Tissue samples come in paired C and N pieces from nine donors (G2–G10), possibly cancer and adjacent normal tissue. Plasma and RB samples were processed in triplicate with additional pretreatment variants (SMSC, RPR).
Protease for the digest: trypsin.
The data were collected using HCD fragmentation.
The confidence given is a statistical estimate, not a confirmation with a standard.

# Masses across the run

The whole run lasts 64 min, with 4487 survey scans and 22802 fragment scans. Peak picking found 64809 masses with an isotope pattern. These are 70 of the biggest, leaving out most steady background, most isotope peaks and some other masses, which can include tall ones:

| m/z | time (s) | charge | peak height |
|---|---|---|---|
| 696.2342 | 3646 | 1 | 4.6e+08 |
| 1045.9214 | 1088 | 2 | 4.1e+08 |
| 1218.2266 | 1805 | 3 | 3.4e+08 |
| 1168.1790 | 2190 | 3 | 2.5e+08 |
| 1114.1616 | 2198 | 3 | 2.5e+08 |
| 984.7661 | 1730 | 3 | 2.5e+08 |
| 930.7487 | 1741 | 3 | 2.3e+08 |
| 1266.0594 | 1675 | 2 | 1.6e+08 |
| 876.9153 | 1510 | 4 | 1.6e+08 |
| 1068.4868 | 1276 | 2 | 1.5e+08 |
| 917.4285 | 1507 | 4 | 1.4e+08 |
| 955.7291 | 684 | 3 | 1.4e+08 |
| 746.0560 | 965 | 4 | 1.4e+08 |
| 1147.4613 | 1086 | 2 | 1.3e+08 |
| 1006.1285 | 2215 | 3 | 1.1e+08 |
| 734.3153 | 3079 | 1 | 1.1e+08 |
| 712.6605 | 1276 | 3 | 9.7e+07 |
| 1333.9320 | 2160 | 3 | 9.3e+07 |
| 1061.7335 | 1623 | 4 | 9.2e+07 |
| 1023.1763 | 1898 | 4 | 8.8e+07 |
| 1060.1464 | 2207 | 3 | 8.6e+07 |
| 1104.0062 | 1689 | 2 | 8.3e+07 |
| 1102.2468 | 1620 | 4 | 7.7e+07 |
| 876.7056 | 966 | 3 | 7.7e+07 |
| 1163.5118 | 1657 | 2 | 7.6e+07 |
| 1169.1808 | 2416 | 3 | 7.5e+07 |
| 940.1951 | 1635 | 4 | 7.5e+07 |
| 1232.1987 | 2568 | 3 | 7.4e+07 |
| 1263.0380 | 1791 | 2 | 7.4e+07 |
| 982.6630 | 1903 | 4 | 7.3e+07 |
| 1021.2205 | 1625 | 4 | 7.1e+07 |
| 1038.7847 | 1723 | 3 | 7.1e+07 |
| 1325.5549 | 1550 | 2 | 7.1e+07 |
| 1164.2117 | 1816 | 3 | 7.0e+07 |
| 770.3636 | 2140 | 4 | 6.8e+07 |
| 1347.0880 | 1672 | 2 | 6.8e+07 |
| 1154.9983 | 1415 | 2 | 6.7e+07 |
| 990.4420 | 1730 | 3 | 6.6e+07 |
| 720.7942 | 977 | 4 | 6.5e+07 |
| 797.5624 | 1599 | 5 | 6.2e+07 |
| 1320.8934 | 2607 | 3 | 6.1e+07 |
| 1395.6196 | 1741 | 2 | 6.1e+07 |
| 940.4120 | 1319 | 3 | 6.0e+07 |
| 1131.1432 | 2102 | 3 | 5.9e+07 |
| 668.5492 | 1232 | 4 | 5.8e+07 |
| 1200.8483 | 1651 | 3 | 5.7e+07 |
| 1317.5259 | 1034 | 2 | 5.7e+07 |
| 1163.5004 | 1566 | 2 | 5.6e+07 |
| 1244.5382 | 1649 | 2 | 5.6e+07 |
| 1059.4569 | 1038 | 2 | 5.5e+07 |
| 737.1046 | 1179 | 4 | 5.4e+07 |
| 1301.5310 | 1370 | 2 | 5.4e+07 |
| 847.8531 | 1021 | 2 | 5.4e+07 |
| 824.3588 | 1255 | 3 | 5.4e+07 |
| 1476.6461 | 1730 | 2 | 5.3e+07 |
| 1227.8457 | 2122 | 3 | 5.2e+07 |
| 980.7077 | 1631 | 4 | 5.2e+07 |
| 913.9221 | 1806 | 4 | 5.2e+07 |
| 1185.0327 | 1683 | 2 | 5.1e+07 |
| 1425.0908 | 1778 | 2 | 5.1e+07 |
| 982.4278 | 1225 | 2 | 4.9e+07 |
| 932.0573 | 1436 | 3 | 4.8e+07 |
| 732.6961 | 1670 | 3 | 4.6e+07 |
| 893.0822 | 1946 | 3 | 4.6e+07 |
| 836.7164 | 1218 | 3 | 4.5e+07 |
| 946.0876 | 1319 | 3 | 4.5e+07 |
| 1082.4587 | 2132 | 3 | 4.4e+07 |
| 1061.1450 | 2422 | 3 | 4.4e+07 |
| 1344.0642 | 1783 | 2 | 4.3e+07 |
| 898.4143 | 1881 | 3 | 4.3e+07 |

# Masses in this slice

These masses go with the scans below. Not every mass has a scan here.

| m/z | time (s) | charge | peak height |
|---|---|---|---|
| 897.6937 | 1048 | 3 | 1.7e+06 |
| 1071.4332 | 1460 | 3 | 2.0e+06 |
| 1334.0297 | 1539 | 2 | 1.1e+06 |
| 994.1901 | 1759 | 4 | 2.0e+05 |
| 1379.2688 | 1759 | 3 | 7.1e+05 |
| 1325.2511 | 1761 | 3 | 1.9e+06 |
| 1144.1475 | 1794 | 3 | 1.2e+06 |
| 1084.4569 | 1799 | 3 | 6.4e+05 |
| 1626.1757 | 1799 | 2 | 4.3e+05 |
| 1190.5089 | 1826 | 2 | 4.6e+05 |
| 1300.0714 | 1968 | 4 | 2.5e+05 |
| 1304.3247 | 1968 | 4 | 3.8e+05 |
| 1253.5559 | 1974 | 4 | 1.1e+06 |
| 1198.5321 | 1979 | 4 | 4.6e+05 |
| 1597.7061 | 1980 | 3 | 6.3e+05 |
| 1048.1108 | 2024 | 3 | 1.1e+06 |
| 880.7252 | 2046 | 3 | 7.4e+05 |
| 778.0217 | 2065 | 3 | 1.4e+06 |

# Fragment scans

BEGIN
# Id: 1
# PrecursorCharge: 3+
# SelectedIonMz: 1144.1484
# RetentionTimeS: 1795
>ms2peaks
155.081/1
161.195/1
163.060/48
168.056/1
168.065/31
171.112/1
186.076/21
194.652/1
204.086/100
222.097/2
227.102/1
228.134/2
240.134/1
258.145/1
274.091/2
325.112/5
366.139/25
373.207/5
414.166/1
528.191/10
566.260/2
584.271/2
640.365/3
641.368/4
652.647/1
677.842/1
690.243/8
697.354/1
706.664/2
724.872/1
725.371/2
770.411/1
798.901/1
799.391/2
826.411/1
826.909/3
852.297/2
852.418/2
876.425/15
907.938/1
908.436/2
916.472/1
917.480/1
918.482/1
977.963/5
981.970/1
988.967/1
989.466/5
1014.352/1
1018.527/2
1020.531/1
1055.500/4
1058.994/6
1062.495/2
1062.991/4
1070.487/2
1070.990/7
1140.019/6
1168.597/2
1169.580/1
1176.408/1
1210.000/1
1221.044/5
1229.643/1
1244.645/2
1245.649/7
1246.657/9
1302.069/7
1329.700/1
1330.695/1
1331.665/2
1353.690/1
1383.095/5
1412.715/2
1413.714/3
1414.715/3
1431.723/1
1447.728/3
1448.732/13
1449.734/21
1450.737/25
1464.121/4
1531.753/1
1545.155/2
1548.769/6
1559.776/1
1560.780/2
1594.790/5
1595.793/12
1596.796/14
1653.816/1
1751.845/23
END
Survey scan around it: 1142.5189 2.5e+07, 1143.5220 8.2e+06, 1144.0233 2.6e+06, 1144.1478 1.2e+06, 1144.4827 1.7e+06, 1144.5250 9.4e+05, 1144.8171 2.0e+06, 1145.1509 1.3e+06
Proposed peptide: GISYYIGAQSNFTK with an N-glycan of about 1882 Da, composition not settled
Confidence: 90%
Also possible: nothing close
Matched peaks:
| m/z | ion |
|---|---|
| 168.065 | ox HexNAc-2H2O |
| 171.112 | b2 |
| 186.076 | ox HexNAc-H2O |
| 204.086 | ox HexNAc |
| 240.134 | b3-H2O |
| 258.145 | b3 |
| 274.091 | ox NeuAc-H2O |
| 366.139 | ox HexHexNAc |
| 414.166 | int(SYY) |
| 528.191 | ox Hex2HexNAc |
| 566.260 | b5-H2O |
| 584.271 | b5 |
| 697.354 | b6 |
| 852.418 | y8 |
| 876.425 | Y1++ |
| 977.963 | Y2++ |
| 1058.994 | Y3++ |
| 1140.019 | Y4++ |
| 1221.044 | Y5++ |
| 1548.769 | Y0 |
| 1751.845 | Y1 |

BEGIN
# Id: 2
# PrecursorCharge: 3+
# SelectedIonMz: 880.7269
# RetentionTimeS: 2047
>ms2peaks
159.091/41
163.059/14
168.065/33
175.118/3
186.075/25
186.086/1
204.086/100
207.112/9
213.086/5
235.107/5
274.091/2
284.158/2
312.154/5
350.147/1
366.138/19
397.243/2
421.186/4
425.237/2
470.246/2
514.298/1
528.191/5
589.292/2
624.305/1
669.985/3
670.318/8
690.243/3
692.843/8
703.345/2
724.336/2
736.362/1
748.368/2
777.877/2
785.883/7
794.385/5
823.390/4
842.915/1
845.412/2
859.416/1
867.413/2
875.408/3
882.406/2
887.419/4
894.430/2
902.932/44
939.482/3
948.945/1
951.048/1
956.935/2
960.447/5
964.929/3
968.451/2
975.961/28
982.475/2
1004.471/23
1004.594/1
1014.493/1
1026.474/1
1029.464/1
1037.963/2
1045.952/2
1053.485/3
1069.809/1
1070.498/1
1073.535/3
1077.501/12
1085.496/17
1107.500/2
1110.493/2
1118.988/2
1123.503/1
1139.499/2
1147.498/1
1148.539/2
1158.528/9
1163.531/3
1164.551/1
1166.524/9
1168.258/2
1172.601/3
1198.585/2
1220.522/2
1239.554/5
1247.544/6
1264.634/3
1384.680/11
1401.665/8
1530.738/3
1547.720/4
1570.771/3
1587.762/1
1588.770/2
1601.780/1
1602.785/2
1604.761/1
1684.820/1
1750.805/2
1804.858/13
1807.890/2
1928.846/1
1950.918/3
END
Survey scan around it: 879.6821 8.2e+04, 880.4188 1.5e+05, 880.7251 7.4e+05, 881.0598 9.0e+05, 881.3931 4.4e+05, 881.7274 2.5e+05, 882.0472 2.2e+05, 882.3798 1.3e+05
Proposed peptide: AYWPDVIHSFPNR with an N-glycan of about 1038 Da, composition not settled
Confidence: 90%
Also possible: nothing close
Matched peaks:
| m/z | ion |
|---|---|
| 159.091 | Imm-W |
| 168.065 | ox HexNAc-2H2O |
| 175.118 | y1 |
| 186.075 | ox HexNAc-H2O |
| 204.086 | ox HexNAc |
| 207.112 | a2 |
| 213.086 | int(PD) |
| 235.107 | b2 |
| 312.154 | int(PDV) |
| 350.147 | int(YW) |
| 366.138 | ox HexHexNAc |
| 421.186 | b3 |
| 425.237 | int(PDVI) |
| 528.191 | ox Hex2HexNAc |
| 669.985 | Y2+++ |
| 845.412 | b7 |
| 902.932 | Y1++ |
| 975.961 | Y1+Fuc++ |
| 982.475 | b8 |
| 1004.471 | Y2++ |
| 1077.501 | Y2+Fuc++ |
| 1085.496 | Y3++ |
| 1166.524 | Y4++ |
| 1247.544 | Y5++ |
| 1530.738 | y12 |
| 1601.780 | Y0 |
| 1602.785 | Y0 13C |
| 1804.858 | Y1 |
| 1950.918 | Y1+Fuc |

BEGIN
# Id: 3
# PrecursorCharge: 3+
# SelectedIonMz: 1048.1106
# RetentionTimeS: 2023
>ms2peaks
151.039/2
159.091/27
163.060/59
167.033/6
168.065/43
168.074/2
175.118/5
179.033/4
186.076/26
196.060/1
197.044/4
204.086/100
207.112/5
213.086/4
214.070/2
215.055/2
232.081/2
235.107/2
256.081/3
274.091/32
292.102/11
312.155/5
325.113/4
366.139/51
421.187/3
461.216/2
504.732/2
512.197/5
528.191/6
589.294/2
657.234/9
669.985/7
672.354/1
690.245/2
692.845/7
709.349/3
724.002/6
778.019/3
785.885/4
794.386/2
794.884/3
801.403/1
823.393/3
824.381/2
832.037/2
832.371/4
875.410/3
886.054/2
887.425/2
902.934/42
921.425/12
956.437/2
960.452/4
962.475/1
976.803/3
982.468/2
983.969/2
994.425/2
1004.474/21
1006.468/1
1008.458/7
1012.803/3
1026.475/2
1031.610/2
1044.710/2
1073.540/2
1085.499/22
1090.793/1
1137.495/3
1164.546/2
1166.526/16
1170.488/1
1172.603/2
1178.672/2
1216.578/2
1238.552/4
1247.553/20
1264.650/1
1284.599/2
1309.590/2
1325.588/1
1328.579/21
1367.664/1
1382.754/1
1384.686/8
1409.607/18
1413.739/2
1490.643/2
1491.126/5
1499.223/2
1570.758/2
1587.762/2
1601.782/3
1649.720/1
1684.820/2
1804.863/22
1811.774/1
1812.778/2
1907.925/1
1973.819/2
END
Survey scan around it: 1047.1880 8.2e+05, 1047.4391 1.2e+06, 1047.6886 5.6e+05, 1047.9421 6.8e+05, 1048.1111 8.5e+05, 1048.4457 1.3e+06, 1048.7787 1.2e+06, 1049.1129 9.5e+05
Proposed peptide: AYWPDVIHSFPNR, glycosylated (about 1541 Da of glycan, composition uncertain)
Confidence: 90%
Also possible: nothing close
Matched peaks:
| m/z | ion |
|---|---|
| 159.091 | Imm-W |
| 168.065 | ox HexNAc-2H2O |
| 175.118 | y1 |
| 186.076 | ox HexNAc-H2O |
| 204.086 | ox HexNAc |
| 207.112 | a2 |
| 213.086 | int(PD) |
| 235.107 | b2 |
| 312.155 | int(PDV) |
| 366.139 | ox HexHexNAc |
| 421.187 | b3 |
| 528.191 | ox Hex2HexNAc |
| 669.985 | Y2+++ |
| 724.002 | Y3+++ |
| 778.019 | Y4+++ |
| 801.403 | Y0++ |
| 832.037 | Y5+++ |
| 832.371 | Y5+++ 13C |
| 902.934 | Y1++ |
| 982.468 | b8 |
| 1004.474 | Y2++ |
| 1085.499 | Y3++ |
| 1166.526 | Y4++ |
| 1216.578 | b10 |
| 1247.553 | Y5++ |
| 1601.782 | Y0 |
| 1804.863 | Y1 |

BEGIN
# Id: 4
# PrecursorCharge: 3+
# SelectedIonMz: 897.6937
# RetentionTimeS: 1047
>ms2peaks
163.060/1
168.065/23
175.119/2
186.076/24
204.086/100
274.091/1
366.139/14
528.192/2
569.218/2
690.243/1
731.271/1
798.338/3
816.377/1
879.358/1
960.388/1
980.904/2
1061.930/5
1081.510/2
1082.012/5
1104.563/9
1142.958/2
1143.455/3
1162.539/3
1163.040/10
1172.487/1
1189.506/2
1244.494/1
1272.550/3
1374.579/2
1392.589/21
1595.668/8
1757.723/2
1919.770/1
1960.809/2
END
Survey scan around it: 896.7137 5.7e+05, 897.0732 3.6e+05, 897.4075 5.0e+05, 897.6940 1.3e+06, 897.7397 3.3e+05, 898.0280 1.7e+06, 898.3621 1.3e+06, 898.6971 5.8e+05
Proposed peptide: none found

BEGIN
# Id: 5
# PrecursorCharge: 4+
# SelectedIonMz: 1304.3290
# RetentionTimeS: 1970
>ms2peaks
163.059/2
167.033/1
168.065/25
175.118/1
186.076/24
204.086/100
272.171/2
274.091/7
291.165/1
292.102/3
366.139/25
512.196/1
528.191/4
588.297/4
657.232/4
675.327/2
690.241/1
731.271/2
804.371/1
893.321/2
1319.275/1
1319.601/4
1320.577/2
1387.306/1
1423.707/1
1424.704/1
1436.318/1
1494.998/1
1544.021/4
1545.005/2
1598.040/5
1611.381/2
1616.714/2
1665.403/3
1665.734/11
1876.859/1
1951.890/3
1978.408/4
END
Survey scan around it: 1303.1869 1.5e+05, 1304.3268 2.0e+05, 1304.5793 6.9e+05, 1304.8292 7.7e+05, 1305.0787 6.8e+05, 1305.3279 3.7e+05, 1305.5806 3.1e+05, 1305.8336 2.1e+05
Proposed peptide: no confident match

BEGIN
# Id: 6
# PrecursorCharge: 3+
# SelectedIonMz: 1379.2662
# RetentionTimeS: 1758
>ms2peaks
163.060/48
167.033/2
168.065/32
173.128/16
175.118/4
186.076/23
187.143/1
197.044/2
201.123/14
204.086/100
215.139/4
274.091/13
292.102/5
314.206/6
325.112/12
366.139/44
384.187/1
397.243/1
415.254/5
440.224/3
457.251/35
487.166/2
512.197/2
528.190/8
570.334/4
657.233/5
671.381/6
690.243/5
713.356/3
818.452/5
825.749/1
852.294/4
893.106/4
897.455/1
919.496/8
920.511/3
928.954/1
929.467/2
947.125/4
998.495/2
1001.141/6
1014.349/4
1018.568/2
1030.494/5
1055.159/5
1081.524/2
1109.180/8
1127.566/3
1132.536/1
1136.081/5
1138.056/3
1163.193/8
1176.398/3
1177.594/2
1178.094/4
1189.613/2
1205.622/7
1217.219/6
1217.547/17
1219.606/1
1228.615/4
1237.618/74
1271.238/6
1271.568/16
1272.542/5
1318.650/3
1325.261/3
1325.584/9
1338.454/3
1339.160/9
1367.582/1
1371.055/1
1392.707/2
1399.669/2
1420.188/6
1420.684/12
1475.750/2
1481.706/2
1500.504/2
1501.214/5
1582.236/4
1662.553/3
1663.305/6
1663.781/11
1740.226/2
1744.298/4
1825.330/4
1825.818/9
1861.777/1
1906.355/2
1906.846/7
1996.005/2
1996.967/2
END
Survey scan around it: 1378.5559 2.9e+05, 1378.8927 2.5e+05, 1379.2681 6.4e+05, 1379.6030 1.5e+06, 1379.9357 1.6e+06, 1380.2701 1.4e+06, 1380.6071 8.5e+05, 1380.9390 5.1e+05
Proposed peptide: TVLTPATNHM(ox)GNVTFTIPANR, glycosylated (about 1865 Da of glycan, composition uncertain)
Confidence: 90%
Also possible: nothing close
Matched peaks:
| m/z | ion |
|---|---|
| 168.065 | ox HexNAc-2H2O |
| 173.128 | a2 |
| 175.118 | y1 |
| 186.076 | ox HexNAc-H2O |
| 187.143 | int(LT-CO) |
| 201.123 | b2 |
| 204.086 | ox HexNAc |
| 215.139 | int(LT) |
| 314.206 | b3 |
| 366.139 | ox HexHexNAc |
| 384.187 | int(PATN) |
| 397.243 | b4-H2O |
| 415.254 | b4 |
| 440.224 | y4-NH3 |
| 457.251 | y4 |
| 528.190 | ox Hex2HexNAc |
| 570.334 | y5 |
| 671.381 | y6 |
| 818.452 | y7 |
| 893.106 | Y2+++ |
| 919.496 | y8 |
| 928.954 | y17++ |
| 947.125 | Y3+++ |
| 1001.141 | Y4+++ |
| 1018.568 | y9 |
| 1055.159 | Y5+++ |
| 1136.081 | Y0++ |
| 1237.618 | Y1++ |
| 1318.650 | y12-H2O |
| 1339.160 | Y2++ |
| 1420.188 | Y3++ |
| 1420.684 | Y3++ 13C |
| 1501.214 | Y4++ |
| 1582.236 | Y5++ |

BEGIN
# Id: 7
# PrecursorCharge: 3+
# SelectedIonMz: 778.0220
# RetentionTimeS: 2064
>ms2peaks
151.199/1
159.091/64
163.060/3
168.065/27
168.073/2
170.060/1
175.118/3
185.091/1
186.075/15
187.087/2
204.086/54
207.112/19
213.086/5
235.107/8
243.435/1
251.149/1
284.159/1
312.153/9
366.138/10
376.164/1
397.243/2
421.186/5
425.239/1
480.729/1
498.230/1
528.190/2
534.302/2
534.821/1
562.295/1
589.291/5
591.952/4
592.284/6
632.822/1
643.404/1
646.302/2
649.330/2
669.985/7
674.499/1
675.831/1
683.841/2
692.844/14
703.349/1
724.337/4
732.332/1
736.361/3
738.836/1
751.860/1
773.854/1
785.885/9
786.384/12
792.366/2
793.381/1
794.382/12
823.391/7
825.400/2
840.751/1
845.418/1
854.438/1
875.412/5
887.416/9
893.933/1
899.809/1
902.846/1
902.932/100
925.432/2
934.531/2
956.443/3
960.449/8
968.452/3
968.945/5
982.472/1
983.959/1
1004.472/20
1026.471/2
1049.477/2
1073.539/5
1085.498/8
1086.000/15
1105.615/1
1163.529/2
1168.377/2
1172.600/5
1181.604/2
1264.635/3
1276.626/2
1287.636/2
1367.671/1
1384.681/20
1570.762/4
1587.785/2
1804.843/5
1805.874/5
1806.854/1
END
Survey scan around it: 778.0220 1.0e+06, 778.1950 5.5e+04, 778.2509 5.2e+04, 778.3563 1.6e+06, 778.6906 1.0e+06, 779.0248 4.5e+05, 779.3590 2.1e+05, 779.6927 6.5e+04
Proposed peptide: AYWPDVIHSFPN(HexNAc2Hex2)R
Confidence: 90%
Also possible: nothing close
Matched peaks:
| m/z | ion |
|---|---|
| 159.091 | Imm-W |
| 168.065 | ox HexNAc-2H2O |
| 175.118 | y1 |
| 185.091 | int(PD-CO) |
| 186.075 | ox HexNAc-H2O |
| 204.086 | ox HexNAc |
| 207.112 | a2 |
| 213.086 | int(PD) |
| 235.107 | b2 |
| 251.149 | int(IH) |
| 312.153 | int(PDV) |
| 366.138 | ox HexHexNAc |
| 421.186 | b3 |
| 425.239 | int(PDVI) |
| 498.230 | int(WPDV) |
| 528.190 | ox Hex2HexNAc |
| 562.295 | int(PDVIH) |
| 649.330 | int(PDVIHS) |
| 669.985 | Y2+++ |
| 675.831 | y11-NH3++ |
| 732.332 | b6 |
| 845.418 | b7 |
| 902.932 | Y1++ |
| 982.472 | b8 |
| 1004.472 | Y2++ |
| 1085.498 | Y3++ |
| 1086.000 | Y3++ 13C |
| 1181.604 | y10 |
| 1367.671 | y11 |
| 1804.843 | Y1 |

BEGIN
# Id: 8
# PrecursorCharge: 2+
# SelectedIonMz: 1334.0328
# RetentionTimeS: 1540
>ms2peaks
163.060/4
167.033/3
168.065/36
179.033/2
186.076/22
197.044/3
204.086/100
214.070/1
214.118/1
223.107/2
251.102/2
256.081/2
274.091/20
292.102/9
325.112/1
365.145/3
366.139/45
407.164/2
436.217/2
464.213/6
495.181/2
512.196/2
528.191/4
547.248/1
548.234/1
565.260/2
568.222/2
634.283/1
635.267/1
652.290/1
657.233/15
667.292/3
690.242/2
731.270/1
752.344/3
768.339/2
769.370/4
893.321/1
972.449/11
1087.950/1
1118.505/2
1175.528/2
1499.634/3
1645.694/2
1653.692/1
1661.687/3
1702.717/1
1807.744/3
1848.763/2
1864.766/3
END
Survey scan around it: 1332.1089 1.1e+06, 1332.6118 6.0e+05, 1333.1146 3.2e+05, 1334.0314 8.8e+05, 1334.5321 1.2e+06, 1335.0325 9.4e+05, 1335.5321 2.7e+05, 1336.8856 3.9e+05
Proposed peptide: no confident match

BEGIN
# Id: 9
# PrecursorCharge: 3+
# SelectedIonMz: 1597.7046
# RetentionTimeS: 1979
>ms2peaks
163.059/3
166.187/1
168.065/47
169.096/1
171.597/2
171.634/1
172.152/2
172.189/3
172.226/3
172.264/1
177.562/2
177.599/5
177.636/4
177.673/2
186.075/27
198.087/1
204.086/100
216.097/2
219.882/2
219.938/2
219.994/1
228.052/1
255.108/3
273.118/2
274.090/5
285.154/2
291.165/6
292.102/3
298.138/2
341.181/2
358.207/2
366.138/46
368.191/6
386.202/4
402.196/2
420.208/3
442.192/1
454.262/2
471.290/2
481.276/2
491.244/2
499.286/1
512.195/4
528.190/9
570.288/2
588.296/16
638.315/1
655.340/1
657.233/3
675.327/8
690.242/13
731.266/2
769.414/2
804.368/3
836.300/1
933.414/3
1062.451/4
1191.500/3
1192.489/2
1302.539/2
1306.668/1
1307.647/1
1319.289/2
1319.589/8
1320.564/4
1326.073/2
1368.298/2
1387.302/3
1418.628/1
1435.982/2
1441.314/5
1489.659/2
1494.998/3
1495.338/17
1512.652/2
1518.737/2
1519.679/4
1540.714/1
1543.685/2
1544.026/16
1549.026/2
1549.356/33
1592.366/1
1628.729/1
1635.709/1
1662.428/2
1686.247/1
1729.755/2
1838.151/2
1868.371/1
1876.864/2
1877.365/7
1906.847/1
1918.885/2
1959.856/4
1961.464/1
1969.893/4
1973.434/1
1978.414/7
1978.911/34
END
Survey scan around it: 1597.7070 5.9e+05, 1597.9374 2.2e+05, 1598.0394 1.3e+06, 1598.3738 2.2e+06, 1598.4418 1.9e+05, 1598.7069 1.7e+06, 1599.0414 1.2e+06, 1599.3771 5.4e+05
Proposed peptide: LGNTISSLFGGGTTPDAKENGTDTVQEEEESPAEGSK plus an N-glycan near 1038 Da; its composition is open
Confidence: 90%
Also possible: nothing close
Matched peaks:
| m/z | ion |
|---|---|
| 168.065 | ox HexNAc-2H2O |
| 169.096 | int(PA) |
| 186.075 | ox HexNAc-H2O |
| 198.087 | int(NT-H2O) |
| 204.086 | ox HexNAc |
| 216.097 | int(NT) |
| 255.108 | int(GNT-H2O) |
| 273.118 | int(GNT) |
| 285.154 | b3 |
| 291.165 | y3 |
| 298.138 | int(PAE) |
| 358.207 | a4 |
| 366.138 | ox HexHexNAc |
| 368.191 | b4-H2O |
| 386.202 | b4 |
| 402.196 | y4-H2O |
| 420.208 | y4 |
| 442.192 | int(PAEGS) |
| 471.290 | a5 |
| 481.276 | b5-H2O |
| 491.244 | y5 |
| 499.286 | b5 |
| 512.195 | ox HexHexNAcFuc |
| 528.190 | ox Hex2HexNAc |
| 570.288 | y6-H2O |
| 588.296 | y6 |
| 655.340 | b7-H2O |
| 675.327 | y7 |
| 769.414 | b8-NH3 |
| 804.368 | y8 |
| 933.414 | y9 |
| 1062.451 | y10 |
| 1191.500 | y11 |
| 1302.539 | y12-NH3 |
| 1306.668 | b14 |
| 1418.628 | y13 |
| 1494.998 | Y4+++ |
| 1518.737 | b16 |
| 1519.679 | y14 |
| 1549.026 | Y5+++ |
| 1876.864 | Y0++ |
| 1877.365 | Y0++ 13C |
| 1978.414 | Y1++ |

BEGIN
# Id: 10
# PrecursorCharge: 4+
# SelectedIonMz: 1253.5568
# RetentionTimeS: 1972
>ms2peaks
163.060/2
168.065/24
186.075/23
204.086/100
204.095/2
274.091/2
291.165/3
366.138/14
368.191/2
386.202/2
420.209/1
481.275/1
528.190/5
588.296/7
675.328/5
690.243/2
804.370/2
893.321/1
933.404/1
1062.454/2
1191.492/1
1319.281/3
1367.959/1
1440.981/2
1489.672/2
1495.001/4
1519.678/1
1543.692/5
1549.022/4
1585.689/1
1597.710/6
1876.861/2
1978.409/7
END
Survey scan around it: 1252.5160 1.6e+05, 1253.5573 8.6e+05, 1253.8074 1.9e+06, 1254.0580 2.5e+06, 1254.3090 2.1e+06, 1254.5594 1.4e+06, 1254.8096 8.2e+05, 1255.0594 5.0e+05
Proposed peptide: LGNTISSLFGGGTTPDAKENGTDTVQEEEESPAEGSK with an N-glycan of about 1257 Da, composition not settled, taking the precursor as the M+1 isotope peak
Confidence: 90%
Also possible: nothing close
Matched peaks:
| m/z | ion |
|---|---|
| 168.065 | ox HexNAc-2H2O |
| 186.075 | ox HexNAc-H2O |
| 204.086 | ox HexNAc |
| 291.165 | y3 |
| 366.138 | ox HexHexNAc |
| 368.191 | b4-H2O |
| 386.202 | b4 |
| 420.209 | y4 |
| 481.275 | b5-H2O |
| 528.190 | ox Hex2HexNAc |
| 588.296 | y6 |
| 675.328 | y7 |
| 804.370 | y8 |
| 933.404 | y9 |
| 1062.454 | y10 |
| 1191.492 | y11 |
| 1440.981 | Y3+++ |
| 1495.001 | Y4+++ |
| 1519.678 | y14 |
| 1549.022 | Y5+++ |
| 1876.861 | Y0++ |
| 1978.409 | Y1++ |

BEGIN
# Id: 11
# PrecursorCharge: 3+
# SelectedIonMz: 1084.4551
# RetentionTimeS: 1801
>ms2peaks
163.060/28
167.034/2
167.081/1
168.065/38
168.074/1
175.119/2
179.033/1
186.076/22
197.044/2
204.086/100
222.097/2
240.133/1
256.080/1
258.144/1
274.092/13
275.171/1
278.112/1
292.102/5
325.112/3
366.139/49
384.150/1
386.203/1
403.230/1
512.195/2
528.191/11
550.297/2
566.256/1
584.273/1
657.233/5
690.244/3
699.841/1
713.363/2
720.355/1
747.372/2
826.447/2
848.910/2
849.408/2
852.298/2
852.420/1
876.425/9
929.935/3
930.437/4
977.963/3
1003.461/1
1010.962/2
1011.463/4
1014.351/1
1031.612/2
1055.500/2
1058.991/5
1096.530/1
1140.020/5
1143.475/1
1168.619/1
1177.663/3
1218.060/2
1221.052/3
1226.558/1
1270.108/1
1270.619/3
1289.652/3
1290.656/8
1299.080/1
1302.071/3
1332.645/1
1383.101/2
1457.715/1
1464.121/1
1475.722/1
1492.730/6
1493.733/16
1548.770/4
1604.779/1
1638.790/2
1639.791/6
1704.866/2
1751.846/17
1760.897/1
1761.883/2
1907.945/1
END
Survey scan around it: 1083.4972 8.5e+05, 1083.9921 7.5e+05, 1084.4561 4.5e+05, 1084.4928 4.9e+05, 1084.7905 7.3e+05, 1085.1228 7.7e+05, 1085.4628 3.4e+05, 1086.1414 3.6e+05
Proposed peptide: GISYYIGAQSNFTK carrying about 1703 Da of N-glycan of unsettled composition
Confidence: 90%
Also possible: nothing close
Matched peaks:
| m/z | ion |
|---|---|
| 168.065 | ox HexNAc-2H2O |
| 186.076 | ox HexNAc-H2O |
| 204.086 | ox HexNAc |
| 240.133 | b3-H2O |
| 258.144 | b3 |
| 366.139 | ox HexHexNAc |
| 528.191 | ox Hex2HexNAc |
| 566.256 | b5-H2O |
| 584.273 | b5 |
| 852.420 | y8 |
| 876.425 | Y1++ |
| 977.963 | Y2++ |
| 1058.991 | Y3++ |
| 1140.020 | Y4++ |
| 1221.052 | Y5++ |
| 1548.770 | Y0 |
| 1751.846 | Y1 |

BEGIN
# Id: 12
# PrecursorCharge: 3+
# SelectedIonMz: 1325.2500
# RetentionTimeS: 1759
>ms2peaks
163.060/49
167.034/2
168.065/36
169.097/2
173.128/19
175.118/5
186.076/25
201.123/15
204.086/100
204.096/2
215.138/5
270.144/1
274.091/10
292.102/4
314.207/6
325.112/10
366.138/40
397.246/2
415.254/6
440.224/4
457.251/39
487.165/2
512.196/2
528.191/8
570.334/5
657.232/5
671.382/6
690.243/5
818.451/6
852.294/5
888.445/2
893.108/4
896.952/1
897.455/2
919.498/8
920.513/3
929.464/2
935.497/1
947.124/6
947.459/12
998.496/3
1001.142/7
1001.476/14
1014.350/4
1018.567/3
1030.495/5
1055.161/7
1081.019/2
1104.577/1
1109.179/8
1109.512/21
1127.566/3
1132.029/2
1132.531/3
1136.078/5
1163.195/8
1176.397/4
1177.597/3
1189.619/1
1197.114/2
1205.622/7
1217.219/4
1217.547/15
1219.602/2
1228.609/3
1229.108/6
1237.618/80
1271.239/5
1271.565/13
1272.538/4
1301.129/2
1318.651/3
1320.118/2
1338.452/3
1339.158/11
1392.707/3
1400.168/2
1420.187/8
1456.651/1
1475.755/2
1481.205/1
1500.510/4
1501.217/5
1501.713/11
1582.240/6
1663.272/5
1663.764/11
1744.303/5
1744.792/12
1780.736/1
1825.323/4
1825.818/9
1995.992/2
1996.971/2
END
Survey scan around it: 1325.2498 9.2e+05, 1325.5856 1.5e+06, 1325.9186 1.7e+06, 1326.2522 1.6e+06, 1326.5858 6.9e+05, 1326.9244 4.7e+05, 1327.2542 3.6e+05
Proposed peptide: TVLTPATNHM(ox)GNVTFTIPANR plus an N-glycan near 1703 Da; its composition is open
Confidence: 90%
Also possible: nothing close
Matched peaks:
| m/z | ion |
|---|---|
| 168.065 | ox HexNAc-2H2O |
| 169.097 | int(PA) |
| 173.128 | a2 |
| 175.118 | y1 |
| 186.076 | ox HexNAc-H2O |
| 201.123 | b2 |
| 204.086 | ox HexNAc |
| 215.138 | int(LT) |
| 270.144 | int(TPA) |
| 314.207 | b3 |
| 366.138 | ox HexHexNAc |
| 397.246 | b4-H2O |
| 415.254 | b4 |
| 440.224 | y4-NH3 |
| 457.251 | y4 |
| 528.191 | ox Hex2HexNAc |
| 570.334 | y5 |
| 671.382 | y6 |
| 818.451 | y7 |
| 893.108 | Y2+++ |
| 919.498 | y8 |
| 935.497 | b9 |
| 947.124 | Y3+++ |
| 947.459 | Y3+++ 13C |
| 1001.142 | Y4+++ |
| 1001.476 | Y4+++ 13C |
| 1018.567 | y9 |
| 1055.161 | Y5+++ |
| 1136.078 | Y0++ |
| 1189.619 | y11 |
| 1237.618 | Y1++ |
| 1318.651 | y12-H2O |
| 1339.158 | Y2++ |
| 1420.187 | Y3++ |
| 1501.217 | Y4++ |
| 1501.713 | Y4++ 13C |
| 1582.240 | Y5++ |

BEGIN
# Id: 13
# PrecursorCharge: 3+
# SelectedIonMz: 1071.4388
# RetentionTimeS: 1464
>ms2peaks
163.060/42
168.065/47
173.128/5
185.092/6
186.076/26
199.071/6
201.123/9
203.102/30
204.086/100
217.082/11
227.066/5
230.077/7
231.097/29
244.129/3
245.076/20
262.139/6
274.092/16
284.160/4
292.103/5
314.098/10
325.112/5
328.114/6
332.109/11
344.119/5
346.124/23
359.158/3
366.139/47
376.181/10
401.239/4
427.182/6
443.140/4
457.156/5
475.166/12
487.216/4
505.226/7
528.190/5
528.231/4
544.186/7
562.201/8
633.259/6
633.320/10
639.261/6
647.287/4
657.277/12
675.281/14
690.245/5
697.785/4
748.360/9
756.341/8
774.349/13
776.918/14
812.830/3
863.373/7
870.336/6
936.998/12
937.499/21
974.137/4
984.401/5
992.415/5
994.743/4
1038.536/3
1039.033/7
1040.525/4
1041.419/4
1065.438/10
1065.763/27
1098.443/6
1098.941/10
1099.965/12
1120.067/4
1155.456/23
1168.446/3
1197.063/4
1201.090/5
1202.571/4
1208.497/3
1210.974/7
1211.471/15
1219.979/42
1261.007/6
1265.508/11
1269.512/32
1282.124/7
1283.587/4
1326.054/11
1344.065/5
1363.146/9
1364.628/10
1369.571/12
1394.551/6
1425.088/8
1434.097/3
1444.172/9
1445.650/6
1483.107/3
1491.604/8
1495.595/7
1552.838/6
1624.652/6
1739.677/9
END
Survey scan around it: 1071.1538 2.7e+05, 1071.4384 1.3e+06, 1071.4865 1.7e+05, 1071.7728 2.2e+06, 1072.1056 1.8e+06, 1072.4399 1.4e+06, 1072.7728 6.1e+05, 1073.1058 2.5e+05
Proposed peptide: TEDESLVENNDNIDETEGSEEDDKENDK
Confidence: 99%
Also possible: nothing close
Matched peaks:
| m/z | ion |
|---|---|
| 173.128 | int(SL-CO) |
| 199.071 | int(ES-H2O) |
| 201.123 | int(SL) |
| 203.102 | a2 |
| 217.082 | int(ES) |
| 227.066 | int(ED-H2O) |
| 230.077 | int(ND) |
| 231.097 | b2 |
| 244.129 | y2-H2O |
| 245.076 | int(ED) |
| 262.139 | y2 |
| 314.098 | int(DES-H2O) |
| 328.114 | b3-H2O |
| 332.109 | int(DES) |
| 344.119 | int(NND) |
| 346.124 | b3 |
| 359.158 | y3-NH3 |
| 376.181 | y3 |
| 457.156 | b4-H2O |
| 475.166 | b4 |
| 487.216 | y4-H2O |
| 505.226 | y4 |
| 544.186 | b5-H2O |
| 562.201 | b5 |
| 633.259 | y11++ |
| 633.320 | y5 |
| 647.287 | a6 |
| 657.277 | b6-H2O |
| 675.281 | b6 |
| 697.785 | y12++ |
| 756.341 | b7-H2O |
| 774.349 | b7 |
| 812.830 | y14++ |
| 863.373 | y7 |
| 870.336 | y15++ |
| 992.415 | y8 |
| 994.743 | y26+++ |
| 1041.419 | y18++ |
| 1065.438 | p-H2O+++ |
| 1065.763 | p-NH3+++ |
| 1098.443 | y19++ |
| 1098.941 | y19++ 13C |
| 1155.456 | y20++ |
| 1208.497 | y10 |
| 1210.974 | y21-H2O++ |
| 1211.471 | y21-NH3++ |
| 1219.979 | y21++ |
| 1261.007 | y22-NH3++ |
| 1265.508 | y11 |
| 1269.512 | y22++ |
| 1326.054 | y23++ |
| 1369.571 | y24++ |
| 1394.551 | y12 |
| 1425.088 | y25-H2O++ |
| 1434.097 | y25++ |
| 1483.107 | y26-NH3++ |
| 1491.604 | y26++ |
| 1495.595 | y13 |
| 1624.652 | y14 |
| 1739.677 | y15 |

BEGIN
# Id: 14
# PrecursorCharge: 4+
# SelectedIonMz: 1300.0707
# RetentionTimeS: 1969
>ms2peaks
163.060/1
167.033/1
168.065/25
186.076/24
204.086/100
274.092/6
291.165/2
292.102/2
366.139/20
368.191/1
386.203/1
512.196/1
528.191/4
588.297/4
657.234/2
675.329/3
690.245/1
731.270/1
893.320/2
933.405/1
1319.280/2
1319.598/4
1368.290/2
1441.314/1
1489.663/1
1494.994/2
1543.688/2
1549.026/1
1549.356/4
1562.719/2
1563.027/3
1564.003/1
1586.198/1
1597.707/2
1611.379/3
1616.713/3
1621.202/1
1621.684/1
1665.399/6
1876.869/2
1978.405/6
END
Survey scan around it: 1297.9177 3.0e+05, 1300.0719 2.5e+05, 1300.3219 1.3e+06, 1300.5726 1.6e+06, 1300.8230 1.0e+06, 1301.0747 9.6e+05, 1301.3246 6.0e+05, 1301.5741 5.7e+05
Proposed peptide: no reliable match

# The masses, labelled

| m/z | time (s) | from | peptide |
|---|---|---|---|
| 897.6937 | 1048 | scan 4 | unassigned |
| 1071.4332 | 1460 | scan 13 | TEDESLVENNDNIDETEGSEEDDKENDK |
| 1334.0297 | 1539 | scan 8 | unassigned |
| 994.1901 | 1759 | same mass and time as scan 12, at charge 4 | TVLTPATNHM(ox)GNVTFTIPANR, glycosylated (about 1703 Da of glycan, composition uncertain) |
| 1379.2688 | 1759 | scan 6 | TVLTPATNHM(ox)GNVTFTIPANR with an N-glycan of about 1865 Da, composition not settled |
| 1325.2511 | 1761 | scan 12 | TVLTPATNHM(ox)GNVTFTIPANR carrying about 1703 Da of N-glycan of unsettled composition |
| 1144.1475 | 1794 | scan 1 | GISYYIGAQSNFTK plus an N-glycan near 1882 Da; its composition is open |
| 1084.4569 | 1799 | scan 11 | GISYYIGAQSNFTK, glycosylated (about 1703 Da of glycan, composition uncertain) |
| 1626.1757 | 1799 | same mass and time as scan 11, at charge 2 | GISYYIGAQSNFTK plus an N-glycan near 1703 Da; its composition is open |
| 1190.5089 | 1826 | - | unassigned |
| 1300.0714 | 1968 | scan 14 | unassigned |
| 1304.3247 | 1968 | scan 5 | unassigned |
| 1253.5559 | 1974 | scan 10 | LGNTISSLFGGGTTPDAKENGTDTVQEEEESPAEGSK carrying about 1257 Da of N-glycan of unsettled composition, taking the precursor as the M+1 isotope peak |
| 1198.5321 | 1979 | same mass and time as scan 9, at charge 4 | LGNTISSLFGGGTTPDAKENGTDTVQEEEESPAEGSK plus an N-glycan near 1038 Da; its composition is open |
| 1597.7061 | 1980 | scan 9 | LGNTISSLFGGGTTPDAKENGTDTVQEEEESPAEGSK carrying about 1038 Da of N-glycan of unsettled composition |
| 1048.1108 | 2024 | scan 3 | AYWPDVIHSFPNR plus an N-glycan near 1541 Da; its composition is open |
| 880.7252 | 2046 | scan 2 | AYWPDVIHSFPNR, glycosylated (about 1038 Da of glycan, composition uncertain) |
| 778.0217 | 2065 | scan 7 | AYWPDVIHSFPN(HexNAc2Hex2)R |